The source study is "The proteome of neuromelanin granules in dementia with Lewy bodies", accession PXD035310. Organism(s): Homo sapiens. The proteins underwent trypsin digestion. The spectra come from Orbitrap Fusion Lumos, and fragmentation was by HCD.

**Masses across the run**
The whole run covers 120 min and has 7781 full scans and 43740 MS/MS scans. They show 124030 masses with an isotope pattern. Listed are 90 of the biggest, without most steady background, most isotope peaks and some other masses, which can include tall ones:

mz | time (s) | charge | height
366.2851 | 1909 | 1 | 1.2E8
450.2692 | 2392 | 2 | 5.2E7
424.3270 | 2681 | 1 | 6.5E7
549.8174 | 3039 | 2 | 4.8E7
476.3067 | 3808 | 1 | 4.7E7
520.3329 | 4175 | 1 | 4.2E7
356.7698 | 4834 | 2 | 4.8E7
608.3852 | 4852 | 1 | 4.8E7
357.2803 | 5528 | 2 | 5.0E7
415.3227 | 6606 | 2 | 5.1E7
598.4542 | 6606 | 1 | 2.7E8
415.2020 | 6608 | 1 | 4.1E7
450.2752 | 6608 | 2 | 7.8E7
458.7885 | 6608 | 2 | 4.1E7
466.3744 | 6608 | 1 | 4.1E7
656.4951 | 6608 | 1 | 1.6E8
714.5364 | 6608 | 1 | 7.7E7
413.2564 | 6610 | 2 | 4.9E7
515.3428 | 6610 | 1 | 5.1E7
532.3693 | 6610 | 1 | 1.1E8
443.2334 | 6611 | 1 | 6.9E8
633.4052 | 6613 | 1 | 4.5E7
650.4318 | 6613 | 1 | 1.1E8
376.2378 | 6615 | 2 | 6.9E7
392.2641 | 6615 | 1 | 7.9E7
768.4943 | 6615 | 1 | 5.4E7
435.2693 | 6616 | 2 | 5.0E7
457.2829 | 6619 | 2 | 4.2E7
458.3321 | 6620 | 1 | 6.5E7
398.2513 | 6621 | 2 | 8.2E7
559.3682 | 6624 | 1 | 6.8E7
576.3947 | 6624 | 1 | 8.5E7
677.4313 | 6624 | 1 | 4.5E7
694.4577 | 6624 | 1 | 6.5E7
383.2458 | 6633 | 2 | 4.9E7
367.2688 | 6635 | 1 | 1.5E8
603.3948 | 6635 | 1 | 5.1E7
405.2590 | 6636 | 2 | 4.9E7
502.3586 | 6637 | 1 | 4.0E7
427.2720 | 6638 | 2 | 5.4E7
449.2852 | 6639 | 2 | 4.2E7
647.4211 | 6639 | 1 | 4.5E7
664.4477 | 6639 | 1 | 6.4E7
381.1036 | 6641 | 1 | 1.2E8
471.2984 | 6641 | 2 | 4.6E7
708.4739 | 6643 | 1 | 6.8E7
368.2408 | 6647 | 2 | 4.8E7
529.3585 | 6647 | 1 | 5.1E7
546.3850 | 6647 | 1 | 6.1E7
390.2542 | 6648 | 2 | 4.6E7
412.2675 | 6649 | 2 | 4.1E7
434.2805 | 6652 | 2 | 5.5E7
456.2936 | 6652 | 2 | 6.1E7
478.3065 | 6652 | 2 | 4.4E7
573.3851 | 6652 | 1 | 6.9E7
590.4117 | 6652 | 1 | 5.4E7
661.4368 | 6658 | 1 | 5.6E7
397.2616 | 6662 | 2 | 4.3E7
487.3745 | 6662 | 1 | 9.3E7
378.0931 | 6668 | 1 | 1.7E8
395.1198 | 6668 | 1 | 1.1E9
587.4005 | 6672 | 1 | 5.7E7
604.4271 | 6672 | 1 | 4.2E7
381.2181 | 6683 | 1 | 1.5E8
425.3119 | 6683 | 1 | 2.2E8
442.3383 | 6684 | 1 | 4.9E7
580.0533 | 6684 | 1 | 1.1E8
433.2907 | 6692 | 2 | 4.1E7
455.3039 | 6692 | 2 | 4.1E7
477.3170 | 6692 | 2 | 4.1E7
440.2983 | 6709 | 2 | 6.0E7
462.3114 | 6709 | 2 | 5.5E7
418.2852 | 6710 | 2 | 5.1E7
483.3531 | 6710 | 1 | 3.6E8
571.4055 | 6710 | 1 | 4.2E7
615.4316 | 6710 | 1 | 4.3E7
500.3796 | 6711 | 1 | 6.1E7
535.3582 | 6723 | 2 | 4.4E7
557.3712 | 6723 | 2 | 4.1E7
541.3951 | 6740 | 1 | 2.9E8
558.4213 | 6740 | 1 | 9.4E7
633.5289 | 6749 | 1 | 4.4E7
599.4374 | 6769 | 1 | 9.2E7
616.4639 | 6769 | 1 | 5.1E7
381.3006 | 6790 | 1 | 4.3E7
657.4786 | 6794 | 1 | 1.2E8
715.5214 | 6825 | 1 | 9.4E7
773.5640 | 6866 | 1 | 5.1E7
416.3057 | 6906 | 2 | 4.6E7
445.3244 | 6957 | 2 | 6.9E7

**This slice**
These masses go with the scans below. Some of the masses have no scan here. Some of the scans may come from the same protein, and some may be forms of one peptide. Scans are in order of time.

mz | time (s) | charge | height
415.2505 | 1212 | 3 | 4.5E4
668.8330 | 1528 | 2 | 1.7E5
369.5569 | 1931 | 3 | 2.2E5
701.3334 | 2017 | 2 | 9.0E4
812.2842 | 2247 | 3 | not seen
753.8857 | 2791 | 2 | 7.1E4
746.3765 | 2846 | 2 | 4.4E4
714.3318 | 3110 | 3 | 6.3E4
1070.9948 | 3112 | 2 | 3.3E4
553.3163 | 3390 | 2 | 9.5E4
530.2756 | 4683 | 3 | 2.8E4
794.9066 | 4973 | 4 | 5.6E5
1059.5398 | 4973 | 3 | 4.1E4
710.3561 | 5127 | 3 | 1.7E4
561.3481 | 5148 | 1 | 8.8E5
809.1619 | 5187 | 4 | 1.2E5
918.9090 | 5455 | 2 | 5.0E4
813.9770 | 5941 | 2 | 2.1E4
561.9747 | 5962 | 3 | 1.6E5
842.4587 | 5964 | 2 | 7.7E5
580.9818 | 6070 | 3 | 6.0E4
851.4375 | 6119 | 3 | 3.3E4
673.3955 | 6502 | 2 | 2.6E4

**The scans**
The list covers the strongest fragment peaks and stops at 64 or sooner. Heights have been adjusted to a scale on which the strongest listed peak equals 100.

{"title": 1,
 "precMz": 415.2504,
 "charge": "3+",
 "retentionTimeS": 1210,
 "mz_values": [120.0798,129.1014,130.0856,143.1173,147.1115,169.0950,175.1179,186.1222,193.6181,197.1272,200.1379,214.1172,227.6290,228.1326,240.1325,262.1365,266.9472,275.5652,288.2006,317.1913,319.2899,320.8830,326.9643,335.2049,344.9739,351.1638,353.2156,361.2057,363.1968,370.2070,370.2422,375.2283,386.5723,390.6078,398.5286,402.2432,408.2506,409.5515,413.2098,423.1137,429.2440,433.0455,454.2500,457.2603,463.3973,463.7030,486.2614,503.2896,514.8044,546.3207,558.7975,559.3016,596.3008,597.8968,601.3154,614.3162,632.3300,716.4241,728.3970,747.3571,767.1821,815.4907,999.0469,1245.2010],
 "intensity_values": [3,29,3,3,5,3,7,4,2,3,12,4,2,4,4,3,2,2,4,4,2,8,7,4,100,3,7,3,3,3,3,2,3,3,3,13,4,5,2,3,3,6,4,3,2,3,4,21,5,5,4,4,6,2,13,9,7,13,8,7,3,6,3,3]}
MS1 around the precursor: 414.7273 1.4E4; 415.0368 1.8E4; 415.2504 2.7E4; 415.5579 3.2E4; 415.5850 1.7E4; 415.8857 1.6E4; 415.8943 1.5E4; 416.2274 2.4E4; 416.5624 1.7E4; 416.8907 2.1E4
Top hit: SKGGVVGIK(+57.02)VDK (uncertain, 40%)
From: Fructose-bisphosphate aldolase A (ALDOA, P04075), if the peptide is right
Matched peaks:
* 129.1014 = y1-18
* 130.0856 = y1-17
* 147.1115 = y1
* 262.1365 = y2
* 361.2057 = y3
* 408.2506 = y7^2
* 429.2440 = b5
* 514.8044 = y10^2
* 546.3207 = y4
* 716.4241 = y6
* 815.4907 = y7

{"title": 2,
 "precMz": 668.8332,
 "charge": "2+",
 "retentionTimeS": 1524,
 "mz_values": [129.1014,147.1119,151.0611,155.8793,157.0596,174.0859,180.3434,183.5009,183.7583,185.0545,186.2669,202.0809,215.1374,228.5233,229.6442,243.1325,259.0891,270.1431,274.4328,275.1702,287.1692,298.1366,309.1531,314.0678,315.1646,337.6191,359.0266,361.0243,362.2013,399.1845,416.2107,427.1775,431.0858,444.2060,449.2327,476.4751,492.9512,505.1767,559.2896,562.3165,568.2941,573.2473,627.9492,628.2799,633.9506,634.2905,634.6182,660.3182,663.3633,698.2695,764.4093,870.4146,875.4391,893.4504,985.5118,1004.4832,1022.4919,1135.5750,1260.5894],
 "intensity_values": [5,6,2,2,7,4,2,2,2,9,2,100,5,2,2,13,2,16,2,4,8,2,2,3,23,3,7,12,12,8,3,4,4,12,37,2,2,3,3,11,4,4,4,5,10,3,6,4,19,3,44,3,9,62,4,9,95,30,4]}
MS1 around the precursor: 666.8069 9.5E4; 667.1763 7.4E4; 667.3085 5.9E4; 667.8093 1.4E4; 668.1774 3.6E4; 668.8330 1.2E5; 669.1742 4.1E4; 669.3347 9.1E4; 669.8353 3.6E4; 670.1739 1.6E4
Top hit: SNIEETTISSQK (secure, 99%)
From: Alpha-internexin (INA, Q16352)
Matched peaks:
* 129.1014 = y1-18
* 147.1119 = y1
* 174.0859 = a2
* 185.0545 = b2-17
* 202.0809 = b2
* 215.1374 = int(TI)
* 243.1325 = int(IE)
* 259.0891 = int(EE)
* 275.1702 = y2
* 287.1692 = a3
* 298.1366 = b3-17
* 315.1646 = b3
* 362.2013 = y3
* 416.2107 = a4
* 427.1775 = b4-17
* 444.2060 = b4
* 449.2327 = y4
* 559.2896 = y10-18^2
* 562.3165 = y5
* 568.2941 = y10^2
* 573.2473 = b5
* 660.3182 = prec-17^2
* 663.3633 = y6
* 764.4093 = y7
* 870.4146 = b8-18
* 875.4391 = y8-18
* 893.4504 = y8
* 1004.4832 = y9-18
* 1022.4919 = y9
* 1135.5750 = y10

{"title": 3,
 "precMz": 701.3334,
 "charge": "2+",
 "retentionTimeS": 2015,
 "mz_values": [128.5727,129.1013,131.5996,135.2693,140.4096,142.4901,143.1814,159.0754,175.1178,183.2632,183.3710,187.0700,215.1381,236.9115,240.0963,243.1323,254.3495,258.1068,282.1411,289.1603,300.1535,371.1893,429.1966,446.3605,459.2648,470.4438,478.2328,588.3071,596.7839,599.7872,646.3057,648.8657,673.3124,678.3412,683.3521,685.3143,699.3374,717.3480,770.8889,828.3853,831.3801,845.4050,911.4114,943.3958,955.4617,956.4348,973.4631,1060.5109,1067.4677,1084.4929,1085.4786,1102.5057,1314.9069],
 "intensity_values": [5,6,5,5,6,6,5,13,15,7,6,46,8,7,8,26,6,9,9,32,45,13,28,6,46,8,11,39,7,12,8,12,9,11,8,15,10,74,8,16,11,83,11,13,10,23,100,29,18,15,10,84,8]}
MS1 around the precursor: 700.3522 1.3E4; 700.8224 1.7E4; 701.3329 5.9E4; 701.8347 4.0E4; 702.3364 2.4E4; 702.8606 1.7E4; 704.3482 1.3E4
Top hit: DALEQQEEGINR (secure, 99%)
From: PRA1 family protein 3 (ARL6IP5, O75915)
Matched peaks:
* 159.0754 = a2
* 175.1178 = y1
* 187.0700 = b2
* 215.1381 = int(LE-28)
* 240.0963 = int(EQ-18)
* 243.1323 = int(LE)
* 258.1068 = int(EQ)
* 282.1411 = b3-18
* 289.1603 = y2
* 300.1535 = b3
* 371.1893 = int(LEQ)
* 429.1966 = b4
* 459.2648 = y4
* 478.2328 = y8-18^2
* 588.3071 = y5
* 599.7872 = y10-17^2
* 685.3143 = b6
* 699.3374 = y6-18
* 717.3480 = y6
* 828.3853 = y7-17
* 845.4050 = y7
* 943.3958 = b8
* 955.4617 = y8-18
* 956.4348 = y8-17
* 973.4631 = y8
* 1084.4929 = y9-18
* 1085.4786 = y9-17
* 1102.5057 = y9

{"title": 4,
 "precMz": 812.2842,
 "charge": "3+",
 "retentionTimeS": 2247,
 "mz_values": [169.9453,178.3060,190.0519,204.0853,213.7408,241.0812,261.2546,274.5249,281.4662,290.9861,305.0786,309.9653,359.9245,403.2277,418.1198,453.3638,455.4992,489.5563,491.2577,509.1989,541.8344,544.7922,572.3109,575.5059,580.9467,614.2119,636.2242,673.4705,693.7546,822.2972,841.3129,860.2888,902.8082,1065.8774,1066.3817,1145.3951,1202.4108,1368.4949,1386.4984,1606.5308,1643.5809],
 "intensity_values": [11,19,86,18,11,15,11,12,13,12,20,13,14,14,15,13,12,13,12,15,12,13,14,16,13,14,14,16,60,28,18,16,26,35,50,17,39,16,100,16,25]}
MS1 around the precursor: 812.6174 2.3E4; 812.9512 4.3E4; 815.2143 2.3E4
Top hit: (+42.01)-M(+15.99)DPETC(+57.02)PC(+57.02)PSGGSC(+57.02)TC(+57.02)ADSC(+57.02)K (probable, 90%)
From: Metallothionein-3 (MT3, P25713)
Matched peaks:
* 190.0519 = b1
* 241.0812 = b2-64
* 305.0786 = b2
* 418.1198 = int(C(+57.02)PC(+57.02))
* 509.1989 = y4
* 614.2119 = b5-18
* 636.2242 = y12-18^2
* 693.7546 = y13^2
* 822.2972 = y15^2
* 841.3129 = y7
* 1065.8774 = y19^2
* 1066.3817 = y19^2 13C
* 1145.3951 = y10
* 1202.4108 = y11
* 1368.4949 = y13-18
* 1386.4984 = y13
* 1643.5809 = y15

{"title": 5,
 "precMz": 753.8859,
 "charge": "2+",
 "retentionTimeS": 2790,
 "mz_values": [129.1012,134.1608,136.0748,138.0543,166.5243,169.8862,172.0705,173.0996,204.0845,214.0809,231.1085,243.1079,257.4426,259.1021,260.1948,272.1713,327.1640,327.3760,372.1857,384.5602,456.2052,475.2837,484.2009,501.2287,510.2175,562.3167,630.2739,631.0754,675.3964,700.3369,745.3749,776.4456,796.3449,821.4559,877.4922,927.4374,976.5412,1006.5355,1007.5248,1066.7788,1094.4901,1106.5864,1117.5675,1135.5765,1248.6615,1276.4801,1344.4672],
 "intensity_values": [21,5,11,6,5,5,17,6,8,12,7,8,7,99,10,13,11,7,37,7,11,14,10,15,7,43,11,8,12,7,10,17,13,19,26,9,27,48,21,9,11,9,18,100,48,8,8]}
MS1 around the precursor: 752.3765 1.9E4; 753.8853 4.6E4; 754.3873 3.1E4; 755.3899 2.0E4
Top hit: (+57.02)-SNIEETTISSQKI (favoured, 65%)
From: Alpha-internexin (INA, Q16352), if the peptide is right
Matched peaks:
* 231.1085 = a2
* 259.1021 = b2
* 260.1948 = y2
* 372.1857 = b3
* 475.2837 = y4
* 484.2009 = b4-17
* 501.2287 = b4
* 562.3167 = y5
* 630.2739 = b5
* 675.3964 = y6
* 745.3749 = prec-17^2
* 776.4456 = y7
* 877.4922 = y8
* 927.4374 = b8-18
* 1006.5355 = y9
* 1117.5675 = y10-18
* 1135.5765 = y10
* 1248.6615 = y11

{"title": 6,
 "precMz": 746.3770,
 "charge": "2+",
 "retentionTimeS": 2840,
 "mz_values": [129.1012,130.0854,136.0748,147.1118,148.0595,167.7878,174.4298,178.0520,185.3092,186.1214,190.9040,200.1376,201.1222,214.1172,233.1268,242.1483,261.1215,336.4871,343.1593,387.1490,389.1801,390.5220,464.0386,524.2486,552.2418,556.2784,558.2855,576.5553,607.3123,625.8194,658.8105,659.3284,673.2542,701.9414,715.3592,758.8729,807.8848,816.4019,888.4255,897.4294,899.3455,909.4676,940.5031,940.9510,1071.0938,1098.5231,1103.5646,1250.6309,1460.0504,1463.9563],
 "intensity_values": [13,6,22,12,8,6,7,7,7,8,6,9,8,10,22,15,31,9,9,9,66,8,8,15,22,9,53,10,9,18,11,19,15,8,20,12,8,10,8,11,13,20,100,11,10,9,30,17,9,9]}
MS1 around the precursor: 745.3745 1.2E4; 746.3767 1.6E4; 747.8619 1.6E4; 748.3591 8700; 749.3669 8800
Top hit: PYQYPALTPE(+57.02)QK (favoured, 70%)
From: Fructose-bisphosphate aldolase A (ALDOA, P04075), if the peptide is right
Matched peaks:
* 129.1012 = y1-18
* 130.0854 = y1-17
* 136.0748 = immonium Y
* 147.1118 = y1
* 233.1268 = a2
* 261.1215 = b2
* 389.1801 = b3
* 524.2486 = a4
* 552.2418 = b4
* 558.2855 = y4
* 607.3123 = y10-18^2
* 659.3284 = y5
* 940.5031 = y8
* 1103.5646 = y9

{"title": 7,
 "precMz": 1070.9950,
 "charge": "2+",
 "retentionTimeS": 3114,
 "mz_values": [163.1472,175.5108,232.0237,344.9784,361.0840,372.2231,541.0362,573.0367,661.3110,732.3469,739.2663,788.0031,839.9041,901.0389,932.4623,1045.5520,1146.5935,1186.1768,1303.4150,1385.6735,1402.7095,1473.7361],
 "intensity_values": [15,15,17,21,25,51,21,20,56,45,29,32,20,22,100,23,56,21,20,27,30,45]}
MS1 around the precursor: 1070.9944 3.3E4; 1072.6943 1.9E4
Top hit: SYEC(+57.02)QAQQTISLASSDPQK (probable, 90%)
From: Lysosome-associated membrane glycoprotein 5 (LAMP5, Q9UJQ1)
Matched peaks:
* 372.2231 = y3
* 661.3110 = y6
* 732.3469 = y7
* 739.2663 = b6
* 932.4623 = y9
* 1045.5520 = y10
* 1146.5935 = y11
* 1385.6735 = y13-17
* 1402.7095 = y13
* 1473.7361 = y14

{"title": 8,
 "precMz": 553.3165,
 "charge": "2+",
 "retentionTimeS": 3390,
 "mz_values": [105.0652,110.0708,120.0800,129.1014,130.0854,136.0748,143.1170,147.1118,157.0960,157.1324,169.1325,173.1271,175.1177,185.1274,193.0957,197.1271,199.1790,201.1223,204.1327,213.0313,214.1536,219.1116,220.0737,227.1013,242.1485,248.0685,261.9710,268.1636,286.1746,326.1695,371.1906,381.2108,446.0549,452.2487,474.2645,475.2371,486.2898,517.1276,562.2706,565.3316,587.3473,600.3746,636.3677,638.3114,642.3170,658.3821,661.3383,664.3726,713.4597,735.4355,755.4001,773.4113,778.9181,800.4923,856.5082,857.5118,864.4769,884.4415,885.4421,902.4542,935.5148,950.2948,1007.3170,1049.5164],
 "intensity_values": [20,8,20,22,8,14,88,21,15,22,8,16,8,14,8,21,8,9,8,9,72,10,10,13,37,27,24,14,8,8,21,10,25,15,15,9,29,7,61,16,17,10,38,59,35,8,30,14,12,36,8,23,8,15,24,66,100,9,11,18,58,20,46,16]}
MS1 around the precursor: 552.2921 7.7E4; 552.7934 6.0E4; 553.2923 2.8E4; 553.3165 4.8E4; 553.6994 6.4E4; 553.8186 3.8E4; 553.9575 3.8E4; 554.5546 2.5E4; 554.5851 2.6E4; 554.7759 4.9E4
Top hit: (+57.02)-LAEVALAYAK (favoured, 80%)
From: Delta-aminolevulinic acid dehydratase (ALAD, P13716), if the peptide is right
Matched peaks:
* 129.1014 = y1-18
* 130.0854 = y1-17
* 136.0748 = immonium Y
* 143.1170 = a1
* 147.1118 = y1
* 201.1223 = y2-17
* 214.1536 = a2
* 242.1485 = b2
* 371.1906 = b3
* 381.2108 = y3
* 452.2487 = y4
* 565.3316 = y5
* 636.3677 = y6
* 735.4355 = y7
* 864.4769 = y8
* 935.5148 = y9

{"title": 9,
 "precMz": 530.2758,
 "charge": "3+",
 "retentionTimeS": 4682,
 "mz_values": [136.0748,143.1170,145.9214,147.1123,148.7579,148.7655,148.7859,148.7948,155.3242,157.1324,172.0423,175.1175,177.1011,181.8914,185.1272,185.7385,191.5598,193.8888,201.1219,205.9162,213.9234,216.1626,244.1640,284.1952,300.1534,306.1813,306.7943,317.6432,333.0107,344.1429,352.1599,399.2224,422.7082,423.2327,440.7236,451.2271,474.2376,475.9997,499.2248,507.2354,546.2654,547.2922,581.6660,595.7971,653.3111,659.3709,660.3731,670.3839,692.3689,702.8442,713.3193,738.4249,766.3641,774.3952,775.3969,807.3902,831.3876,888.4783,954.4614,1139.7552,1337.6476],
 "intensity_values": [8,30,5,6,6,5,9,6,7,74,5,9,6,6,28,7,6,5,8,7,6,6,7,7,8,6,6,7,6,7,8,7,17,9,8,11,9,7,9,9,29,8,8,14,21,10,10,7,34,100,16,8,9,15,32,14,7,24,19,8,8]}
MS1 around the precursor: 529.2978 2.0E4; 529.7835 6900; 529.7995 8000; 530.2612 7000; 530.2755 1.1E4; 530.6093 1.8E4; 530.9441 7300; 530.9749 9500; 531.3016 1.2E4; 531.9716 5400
Top hit: AIVDVHFDPTTAFR (secure, 99%)
From: Agrin (AGRN, O00468)
Matched peaks:
* 157.1324 = a2
* 175.1175 = y1
* 185.1272 = b2
* 284.1952 = b3
* 300.1534 = int(PTT)
* 352.1599 = int(DVH)
* 399.2224 = b4
* 451.2271 = int(VDVH)
* 499.2248 = int(DVHF)
* 546.2654 = y9^2
* 595.7971 = y10^2
* 653.3111 = y11^2
* 692.3689 = y6
* 702.8442 = y12^2
* 807.3902 = y7
* 954.4614 = y8

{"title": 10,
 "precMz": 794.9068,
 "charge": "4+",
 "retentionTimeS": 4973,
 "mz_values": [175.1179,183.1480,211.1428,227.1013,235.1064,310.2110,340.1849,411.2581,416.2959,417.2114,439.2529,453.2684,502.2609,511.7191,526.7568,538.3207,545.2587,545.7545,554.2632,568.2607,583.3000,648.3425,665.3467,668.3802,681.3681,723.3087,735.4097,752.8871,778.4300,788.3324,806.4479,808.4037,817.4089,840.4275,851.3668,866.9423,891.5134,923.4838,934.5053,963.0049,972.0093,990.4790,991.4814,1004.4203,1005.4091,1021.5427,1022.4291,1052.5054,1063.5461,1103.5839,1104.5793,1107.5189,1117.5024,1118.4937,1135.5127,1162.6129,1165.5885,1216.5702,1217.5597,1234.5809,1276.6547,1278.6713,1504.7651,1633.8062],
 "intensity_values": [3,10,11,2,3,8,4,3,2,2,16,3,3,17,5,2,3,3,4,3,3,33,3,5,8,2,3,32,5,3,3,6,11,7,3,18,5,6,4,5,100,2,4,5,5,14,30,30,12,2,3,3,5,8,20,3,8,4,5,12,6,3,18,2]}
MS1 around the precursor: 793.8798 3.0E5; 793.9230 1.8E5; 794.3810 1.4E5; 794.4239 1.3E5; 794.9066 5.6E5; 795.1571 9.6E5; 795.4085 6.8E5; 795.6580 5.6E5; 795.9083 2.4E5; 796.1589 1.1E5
Top hit: YASIC(+57.02)QQNGIVPIVEPEILPDGDHDLKR (secure, 99%)
From: Fructose-bisphosphate aldolase A (ALDOA, P04075) (or a close relative)
Matched peaks:
* 175.1179 = y1
* 183.1480 = int(PI-28)
* 211.1428 = int(PI)
* 227.1013 = int(EP)
* 235.1064 = b2
* 310.2110 = int(IVP)
* 340.1849 = int(PEI)
* 416.2959 = y3
* 417.2114 = b4-18
* 439.2529 = int(PIVE)
* 453.2684 = int(PEIL)
* 502.2609 = y13^3
* 526.7568 = y9^2
* 583.3000 = y10^2
* 648.3425 = y17^3
* 665.3467 = int(PIVEPE)
* 668.3802 = y5
* 681.3681 = y18^3
* 723.3087 = b6
* 752.8871 = y13^2
* 808.4037 = y14-18^2
* 817.4089 = y14^2
* 840.4275 = y7
* 851.3668 = b7
* 866.9423 = y15^2
* 923.4838 = y16^2
* 963.0049 = y17-18^2
* 972.0093 = y17^2
* 1004.4203 = b9-18
* 1005.4091 = b9-17
* 1021.5427 = y18^2
* 1022.4291 = b9
* 1052.5054 = y9
* 1107.5189 = a10
* 1117.5024 = b10-18
* 1118.4937 = b10-17
* 1135.5127 = b10
* 1165.5885 = y10
* 1216.5702 = b11-18
* 1217.5597 = b11-17
* 1234.5809 = b11
* 1278.6713 = y11
* 1504.7651 = y13
* 1633.8062 = y14
Probable second peptide in the scan: EAINVEQAFQTIAR (2+), giving y6 735.4097, y7 806.4479, y8 934.5053, y9 1063.5461, y10 1162.6129, y11 1276.6547

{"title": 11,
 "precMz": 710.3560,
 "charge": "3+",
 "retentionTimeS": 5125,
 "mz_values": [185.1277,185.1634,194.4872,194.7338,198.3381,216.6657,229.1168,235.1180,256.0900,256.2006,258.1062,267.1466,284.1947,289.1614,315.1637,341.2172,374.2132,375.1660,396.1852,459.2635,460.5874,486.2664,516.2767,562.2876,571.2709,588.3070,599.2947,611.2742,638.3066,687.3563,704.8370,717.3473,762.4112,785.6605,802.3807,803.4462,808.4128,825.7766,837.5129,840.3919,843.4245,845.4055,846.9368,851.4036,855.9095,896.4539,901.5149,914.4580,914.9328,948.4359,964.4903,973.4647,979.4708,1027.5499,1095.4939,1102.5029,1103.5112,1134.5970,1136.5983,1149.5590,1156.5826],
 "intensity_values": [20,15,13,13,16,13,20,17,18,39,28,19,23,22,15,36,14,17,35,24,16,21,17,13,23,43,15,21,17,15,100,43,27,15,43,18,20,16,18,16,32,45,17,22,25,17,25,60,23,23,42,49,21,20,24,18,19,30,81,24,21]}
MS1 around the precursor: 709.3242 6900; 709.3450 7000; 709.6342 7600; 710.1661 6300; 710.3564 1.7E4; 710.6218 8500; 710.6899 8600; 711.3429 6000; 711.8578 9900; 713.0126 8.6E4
Compared with scan 3, this peptide measures about 727.39 Da heavier. Shared peaks include that scan's y2, y4, y5, y6, y7, y8 and y9. Moved by the same mass: scan 3's b2 to 914.4580 (b9 here), b3 to 1027.5499 (b10 here), b4 to 1156.5826 (b11 here).
Top hit: TPM(+15.99)GIVLDALEQQEEGINR (secure, 99%)
From: PRA1 family protein 3 (ARL6IP5, O75915)
Matched peaks:
* 289.1614 = y2
* 459.2635 = y4
* 588.3070 = y5
* 599.2947 = y10-18^2
* 717.3473 = y6
* 843.4245 = b8
* 845.4055 = y7
* 896.4539 = b9-18
* 914.4580 = b9
* 973.4647 = y8
* 1027.5499 = b10
* 1102.5029 = y9
* 1103.5112 = y9 13C
* 1156.5826 = b11

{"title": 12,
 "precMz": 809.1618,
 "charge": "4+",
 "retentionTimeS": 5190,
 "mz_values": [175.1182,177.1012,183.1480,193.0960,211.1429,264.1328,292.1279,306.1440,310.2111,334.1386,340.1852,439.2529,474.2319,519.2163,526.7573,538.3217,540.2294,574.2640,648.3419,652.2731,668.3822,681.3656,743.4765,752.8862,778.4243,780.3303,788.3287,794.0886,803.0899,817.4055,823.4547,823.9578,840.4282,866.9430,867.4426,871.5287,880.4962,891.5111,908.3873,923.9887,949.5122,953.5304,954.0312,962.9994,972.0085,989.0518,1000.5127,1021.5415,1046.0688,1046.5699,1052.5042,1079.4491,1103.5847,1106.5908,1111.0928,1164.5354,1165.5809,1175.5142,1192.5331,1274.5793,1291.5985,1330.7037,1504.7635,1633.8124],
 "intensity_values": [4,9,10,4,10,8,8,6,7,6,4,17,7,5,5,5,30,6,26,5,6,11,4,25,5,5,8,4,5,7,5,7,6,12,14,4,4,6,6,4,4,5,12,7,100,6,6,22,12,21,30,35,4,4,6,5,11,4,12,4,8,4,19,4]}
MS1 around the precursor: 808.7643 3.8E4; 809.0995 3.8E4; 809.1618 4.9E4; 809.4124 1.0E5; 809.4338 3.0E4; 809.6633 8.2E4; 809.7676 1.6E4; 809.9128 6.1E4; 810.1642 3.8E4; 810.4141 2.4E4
Compared with scan 10, this peptide measures about 57.02 Da heavier. The peaks in common include scan 10's y13^2, y14, y14^2, y15^2, y17^2, y17^3, y18^2 and y18^3. Shifted by that mass: scan 10's b2 to 292.1279, b6 to 780.3303, b7 to 908.3873, b9 to 1079.4491, b10 to 1192.5331.
Top hit: (+57.02)-YASIC(+57.02)QQNGIVPIVEPEILPDGDHDLKR (favoured, 70%)
From: Fructose-bisphosphate aldolase A (ALDOA, P04075) (or a close relative), if the peptide is right
Matched peaks:
* 175.1182 = y1
* 183.1480 = int(PI-28)
* 193.0960 = a1
* 211.1429 = int(PI)
* 264.1328 = a2
* 292.1279 = b2
* 310.2111 = int(IVP)
* 340.1852 = int(PEI)
* 439.2529 = int(PIVE)
* 474.2319 = b4-18
* 526.7573 = y9^2
* 648.3419 = y17^3
* 652.2731 = b5
* 668.3822 = y5
* 681.3656 = y18^3
* 752.8862 = y13^2
* 780.3303 = b6
* 817.4055 = y14^2
* 840.4282 = y7
* 866.9430 = y15^2
* 867.4426 = y15^2 13C
* 908.3873 = b7
* 962.9994 = y17-18^2
* 972.0085 = y17^2
* 1021.5415 = y18^2
* 1052.5042 = y9
* 1079.4491 = b9
* 1106.5908 = y20^2
* 1164.5354 = a10
* 1165.5809 = y10
* 1175.5142 = b10-17
* 1192.5331 = b10
* 1274.5793 = b11-17
* 1291.5985 = b11
* 1504.7635 = y13
* 1633.8124 = y14

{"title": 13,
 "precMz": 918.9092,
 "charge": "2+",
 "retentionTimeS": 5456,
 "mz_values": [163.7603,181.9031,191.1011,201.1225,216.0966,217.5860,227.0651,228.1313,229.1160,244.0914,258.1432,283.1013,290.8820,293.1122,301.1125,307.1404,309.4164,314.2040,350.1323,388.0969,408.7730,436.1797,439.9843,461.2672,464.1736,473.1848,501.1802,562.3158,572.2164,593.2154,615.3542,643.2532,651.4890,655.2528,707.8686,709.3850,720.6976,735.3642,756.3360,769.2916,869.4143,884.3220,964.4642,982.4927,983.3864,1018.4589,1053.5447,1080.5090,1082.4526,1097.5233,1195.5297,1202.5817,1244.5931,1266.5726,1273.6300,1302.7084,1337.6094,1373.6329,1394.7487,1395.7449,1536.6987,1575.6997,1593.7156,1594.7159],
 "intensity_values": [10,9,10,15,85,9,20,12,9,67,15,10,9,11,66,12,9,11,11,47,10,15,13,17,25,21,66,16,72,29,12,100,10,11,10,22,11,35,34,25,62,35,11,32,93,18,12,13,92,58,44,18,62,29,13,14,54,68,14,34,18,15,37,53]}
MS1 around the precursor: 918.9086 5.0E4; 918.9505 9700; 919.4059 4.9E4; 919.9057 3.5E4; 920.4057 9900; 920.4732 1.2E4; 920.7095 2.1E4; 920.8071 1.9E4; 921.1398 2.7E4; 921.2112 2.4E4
Top hit: (+57.02)-DAGYEFDIC(+57.02)FTSVQK (favoured, 65%); or D(+57.02)AGYEFDIC(+57.02)FTSVQK (outside chance, 5%)
Too few site-determining ions to place the modification firmly.
From: Phosphoglycerate mutase 1 (PGAM1, P18669), if the peptide is right
Matched peaks (top candidate):
* 216.0966 = a2
* 244.0914 = b2
* 258.1432 = y2-17
* 283.1013 = b3-18
* 301.1125 = b3
* 350.1323 = int(GYE)
* 436.1797 = a4
* 461.2672 = y4
* 464.1736 = b4
* 562.3158 = y5
* 593.2154 = b5
* 709.3850 = y6
* 869.4143 = y7
* 982.4927 = y8
* 1097.5233 = y9
* 1244.5931 = y10
* 1373.6329 = y11
* 1536.6987 = y12
* 1575.6997 = y13-18
* 1593.7156 = y13
* 1594.7159 = y13 13C

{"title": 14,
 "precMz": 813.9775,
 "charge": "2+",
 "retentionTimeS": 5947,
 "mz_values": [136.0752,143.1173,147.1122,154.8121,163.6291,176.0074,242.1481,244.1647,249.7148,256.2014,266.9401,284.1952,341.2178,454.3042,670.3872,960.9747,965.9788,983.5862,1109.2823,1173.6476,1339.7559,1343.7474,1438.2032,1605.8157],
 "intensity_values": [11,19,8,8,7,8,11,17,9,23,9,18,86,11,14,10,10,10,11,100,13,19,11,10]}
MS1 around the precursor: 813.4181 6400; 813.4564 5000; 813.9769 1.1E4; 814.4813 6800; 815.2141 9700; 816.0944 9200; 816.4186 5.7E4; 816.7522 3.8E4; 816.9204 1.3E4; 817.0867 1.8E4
Top hit: (+57.02)-ILGIPVIVTEQYPK (outside chance, 35%)
From: Isochorismatase domain-containing protein 1 (ISOC1, Q96CN7), if the peptide is right
Matched peaks:
* 136.0752 = immonium Y
* 143.1173 = a1
* 147.1122 = y1
* 244.1647 = y2
* 256.2014 = a2
* 284.1952 = b2
* 341.2178 = b3
* 454.3042 = b4
* 1173.6476 = y10
* 1343.7474 = y12

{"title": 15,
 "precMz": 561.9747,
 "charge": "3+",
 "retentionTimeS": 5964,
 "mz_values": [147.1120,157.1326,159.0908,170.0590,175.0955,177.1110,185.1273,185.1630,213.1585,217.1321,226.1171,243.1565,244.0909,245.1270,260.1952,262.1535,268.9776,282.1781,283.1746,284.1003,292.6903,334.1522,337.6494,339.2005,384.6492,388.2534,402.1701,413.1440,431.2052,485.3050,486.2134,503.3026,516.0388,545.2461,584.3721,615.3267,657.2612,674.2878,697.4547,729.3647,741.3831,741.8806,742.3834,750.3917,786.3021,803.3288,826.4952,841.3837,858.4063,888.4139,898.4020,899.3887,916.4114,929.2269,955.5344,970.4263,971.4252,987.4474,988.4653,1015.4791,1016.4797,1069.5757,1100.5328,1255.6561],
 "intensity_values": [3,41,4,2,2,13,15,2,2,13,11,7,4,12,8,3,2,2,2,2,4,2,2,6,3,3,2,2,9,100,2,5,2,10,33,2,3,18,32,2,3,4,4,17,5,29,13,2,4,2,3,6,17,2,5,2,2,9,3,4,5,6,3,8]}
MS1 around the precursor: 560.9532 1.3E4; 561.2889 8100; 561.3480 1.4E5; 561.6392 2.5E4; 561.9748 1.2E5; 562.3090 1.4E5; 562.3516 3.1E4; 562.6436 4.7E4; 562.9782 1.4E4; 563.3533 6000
Top hit: ALPFWNEEIVPQIK (secure, 99%)
From: Phosphoglycerate mutase 1 (PGAM1, P18669) (or a close relative)
Matched peaks:
* 147.1120 = y1
* 157.1326 = a2
* 159.0908 = immonium W
* 185.1273 = b2
* 185.1630 = int(IV-28)
* 213.1585 = int(IV)
* 217.1321 = int(PF-28)
* 226.1171 = int(PQ)
* 243.1565 = y4^2
* 244.0909 = int(NE)
* 245.1270 = int(PF)
* 260.1952 = y2
* 282.1781 = b3
* 292.6903 = y5^2
* 334.1522 = int(FW)
* 339.2005 = int(PQI)
* 388.2534 = y3
* 431.2052 = int(PFW)
* 485.3050 = y4
* 486.2134 = int(NEEI)
* 545.2461 = int(PFWN)
* 584.3721 = y5
* 615.3267 = b5
* 674.2878 = int(PFWNE)
* 697.4547 = y6
* 729.3647 = b6
* 741.3831 = y12-18^2
* 741.8806 = y12-17^2
* 742.3834 = y12-17^2 13C
* 750.3917 = y12^2
* 803.3288 = int(PFWNEE)
* 826.4952 = y7
* 841.3837 = b7-17
* 858.4063 = b7
* 955.5344 = y8
* 970.4263 = b8-17
* 971.4252 = b8-17 13C
* 987.4474 = b8
* 1069.5757 = y9
* 1100.5328 = b9
* 1255.6561 = y10

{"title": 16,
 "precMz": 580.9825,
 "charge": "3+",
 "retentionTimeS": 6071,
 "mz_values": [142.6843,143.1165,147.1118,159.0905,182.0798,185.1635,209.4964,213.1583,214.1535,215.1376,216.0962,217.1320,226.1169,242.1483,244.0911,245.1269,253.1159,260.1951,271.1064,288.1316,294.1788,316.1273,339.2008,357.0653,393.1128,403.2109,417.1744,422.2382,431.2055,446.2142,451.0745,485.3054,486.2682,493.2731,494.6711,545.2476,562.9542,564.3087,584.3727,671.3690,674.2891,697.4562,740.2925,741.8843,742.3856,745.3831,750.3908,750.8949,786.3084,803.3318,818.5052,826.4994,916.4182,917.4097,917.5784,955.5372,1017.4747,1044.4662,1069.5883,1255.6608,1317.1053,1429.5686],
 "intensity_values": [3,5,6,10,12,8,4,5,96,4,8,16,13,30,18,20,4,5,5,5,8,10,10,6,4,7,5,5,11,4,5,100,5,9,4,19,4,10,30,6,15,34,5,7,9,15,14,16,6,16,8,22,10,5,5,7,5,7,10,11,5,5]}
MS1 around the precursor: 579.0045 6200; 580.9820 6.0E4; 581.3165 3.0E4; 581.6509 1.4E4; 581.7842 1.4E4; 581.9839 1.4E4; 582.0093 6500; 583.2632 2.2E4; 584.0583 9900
Relative to scan 15, this peptide measures about 57.02 Da heavier. Recurring here: scan 15's y4, y5, y6, y7, y8, y9, y10 and y12^2. Shifted by that mass: scan 15's b2 to 242.1483, b3 to 339.2008, b8 to 1044.4662.
Top hit: (+57.02)-ALPFWNEEIVPQIK (favoured, 70%)
From: Phosphoglycerate mutase 1 (PGAM1, P18669) (or a close relative), if the peptide is right
Matched peaks:
* 147.1118 = y1
* 159.0905 = immonium W
* 185.1635 = int(IV-28)
* 213.1583 = int(IV)
* 214.1535 = a2
* 216.0962 = int(NE-28)
* 217.1320 = int(PF-28)
* 226.1169 = int(PQ)
* 242.1483 = b2
* 244.0911 = int(NE)
* 245.1269 = int(PF)
* 260.1951 = y2
* 339.2008 = b3
* 431.2055 = int(PFW)
* 485.3054 = y4
* 486.2682 = b4
* 545.2476 = int(PFWN)
* 584.3727 = y5
* 674.2891 = int(PFWNE)
* 697.4562 = y6
* 741.8843 = y12-17^2
* 742.3856 = y12-17^2 13C
* 750.3908 = y12^2
* 750.8949 = y12^2 13C
* 803.3318 = int(PFWNEE)
* 826.4994 = y7
* 955.5372 = y8
* 1044.4662 = b8
* 1069.5883 = y9
* 1255.6608 = y10

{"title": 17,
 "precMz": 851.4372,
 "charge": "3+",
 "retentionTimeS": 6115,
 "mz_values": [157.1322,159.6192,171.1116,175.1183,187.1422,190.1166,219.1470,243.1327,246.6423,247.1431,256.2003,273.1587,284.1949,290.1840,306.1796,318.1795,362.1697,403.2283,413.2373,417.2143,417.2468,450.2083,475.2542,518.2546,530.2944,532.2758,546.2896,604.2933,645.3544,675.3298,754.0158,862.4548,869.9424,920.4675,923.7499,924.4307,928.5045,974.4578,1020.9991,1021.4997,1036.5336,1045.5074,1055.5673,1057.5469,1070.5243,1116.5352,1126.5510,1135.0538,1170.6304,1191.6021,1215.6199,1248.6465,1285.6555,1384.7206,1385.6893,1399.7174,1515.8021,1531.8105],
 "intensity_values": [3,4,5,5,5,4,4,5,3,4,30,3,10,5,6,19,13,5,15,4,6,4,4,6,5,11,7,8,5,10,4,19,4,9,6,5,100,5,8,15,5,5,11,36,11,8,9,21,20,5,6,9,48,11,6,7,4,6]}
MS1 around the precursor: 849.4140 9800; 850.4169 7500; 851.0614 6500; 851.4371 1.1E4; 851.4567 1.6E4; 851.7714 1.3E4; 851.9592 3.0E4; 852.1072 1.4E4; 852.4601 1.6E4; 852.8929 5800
Top hit: (+57.02)-LLEVSDDPQVLAVAAHDVGEYVR (probable, 85%)
From: V-type proton ATPase subunit H (ATP6V1H, Q9UI12)
Matched peaks:
* 171.1116 = b1
* 175.1183 = y1
* 256.2003 = a2
* 284.1949 = b2
* 413.2373 = b3
* 862.4548 = y16^2
* 974.4578 = y8
* 1020.9991 = y19^2
* 1021.4997 = y19^2 13C
* 1045.5074 = y9
* 1070.5243 = y20^2
* 1116.5352 = y10
* 1126.5510 = y21-17^2
* 1135.0538 = y21^2
* 1191.6021 = y22^2
* 1215.6199 = y11
* 1248.6465 = b11-18
* 1399.7174 = y13

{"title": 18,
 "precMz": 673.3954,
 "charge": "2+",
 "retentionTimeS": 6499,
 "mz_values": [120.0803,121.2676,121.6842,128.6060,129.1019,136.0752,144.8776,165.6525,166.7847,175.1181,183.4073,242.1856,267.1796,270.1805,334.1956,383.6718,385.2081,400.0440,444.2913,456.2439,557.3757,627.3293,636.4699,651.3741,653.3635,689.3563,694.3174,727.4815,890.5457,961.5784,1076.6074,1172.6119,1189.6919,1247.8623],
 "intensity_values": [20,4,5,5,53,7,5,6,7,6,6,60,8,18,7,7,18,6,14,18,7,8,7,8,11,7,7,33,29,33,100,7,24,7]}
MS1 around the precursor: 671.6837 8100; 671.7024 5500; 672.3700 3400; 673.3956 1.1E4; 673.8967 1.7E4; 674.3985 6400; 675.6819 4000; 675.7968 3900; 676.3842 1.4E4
Top hit: (+57.02)-VLDAYGLLGVLR (favoured, 80%)
From: Synaptojanin-1 (SYNJ1, O43426), if the peptide is right
Matched peaks:
* 129.1019 = a1
* 136.0752 = immonium Y
* 175.1181 = y1
* 242.1856 = a2
* 270.1805 = b2
* 385.2081 = b3
* 444.2913 = y4
* 456.2439 = b4
* 557.3757 = y5
* 727.4815 = y7
* 890.5457 = y8
* 961.5784 = y9
* 1076.6074 = y10
* 1189.6919 = y11

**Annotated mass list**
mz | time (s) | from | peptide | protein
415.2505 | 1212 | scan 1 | SKGGVVGIK(+57.02)VDK (only a guess) | ALDOA, if the peptide is right
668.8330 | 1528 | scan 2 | SNIEETTISSQK | INA
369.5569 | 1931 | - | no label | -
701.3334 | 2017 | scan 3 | DALEQQEEGINR | ARL6IP5
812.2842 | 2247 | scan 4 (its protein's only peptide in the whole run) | (+42.01)-M(+15.99)DPETC(+57.02)PC(+57.02)PSGGSC(+57.02)TC(+57.02)ADSC(+57.02)K | MT3 (rests on one peptide)
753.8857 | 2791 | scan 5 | (+57.02)-SNIEETTISSQKI (uncertain) | INA, if the peptide is right
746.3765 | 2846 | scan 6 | PYQYPALTPE(+57.02)QK (uncertain) | ALDOA, if the peptide is right
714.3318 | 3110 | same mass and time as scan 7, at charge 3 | SYEC(+57.02)QAQQTISLASSDPQK | LAMP5
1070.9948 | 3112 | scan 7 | SYEC(+57.02)QAQQTISLASSDPQK | LAMP5
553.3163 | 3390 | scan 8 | (+57.02)-LAEVALAYAK (uncertain) | ALAD, if the peptide is right
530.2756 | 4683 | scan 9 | AIVDVHFDPTTAFR | AGRN
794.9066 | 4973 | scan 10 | YASIC(+57.02)QQNGIVPIVEPEILPDGDHDLKR | ALDOA (or a close relative)
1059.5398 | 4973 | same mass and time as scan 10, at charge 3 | YASIC(+57.02)QQNGIVPIVEPEILPDGDHDLKR | ALDOA (or a close relative)
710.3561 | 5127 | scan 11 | TPM(+15.99)GIVLDALEQQEEGINR | ARL6IP5
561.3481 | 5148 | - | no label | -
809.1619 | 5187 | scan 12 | (+57.02)-YASIC(+57.02)QQNGIVPIVEPEILPDGDHDLKR (uncertain) | ALDOA (or a close relative), if the peptide is right
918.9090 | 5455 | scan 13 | (+57.02)-DAGYEFDIC(+57.02)FTSVQK (uncertain) | PGAM1, if the peptide is right
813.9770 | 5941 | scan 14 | (+57.02)-ILGIPVIVTEQYPK (only a guess) | ISOC1, if the peptide is right
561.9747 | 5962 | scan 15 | ALPFWNEEIVPQIK | PGAM1 (or a close relative)
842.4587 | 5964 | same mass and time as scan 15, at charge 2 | ALPFWNEEIVPQIK | PGAM1 (or a close relative)
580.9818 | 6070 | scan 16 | (+57.02)-ALPFWNEEIVPQIK (uncertain) | PGAM1 (or a close relative), if the peptide is right
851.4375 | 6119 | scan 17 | (+57.02)-LLEVSDDPQVLAVAAHDVGEYVR | ATP6V1H
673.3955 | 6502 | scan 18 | (+57.02)-VLDAYGLLGVLR (uncertain) | SYNJ1, if the peptide is right

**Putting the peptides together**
- Scans 3 and 11: 2 peptides of PRA1 family protein 3 (ARL6IP5, O75915). These scans cover residues 160-178 of its 188 residues.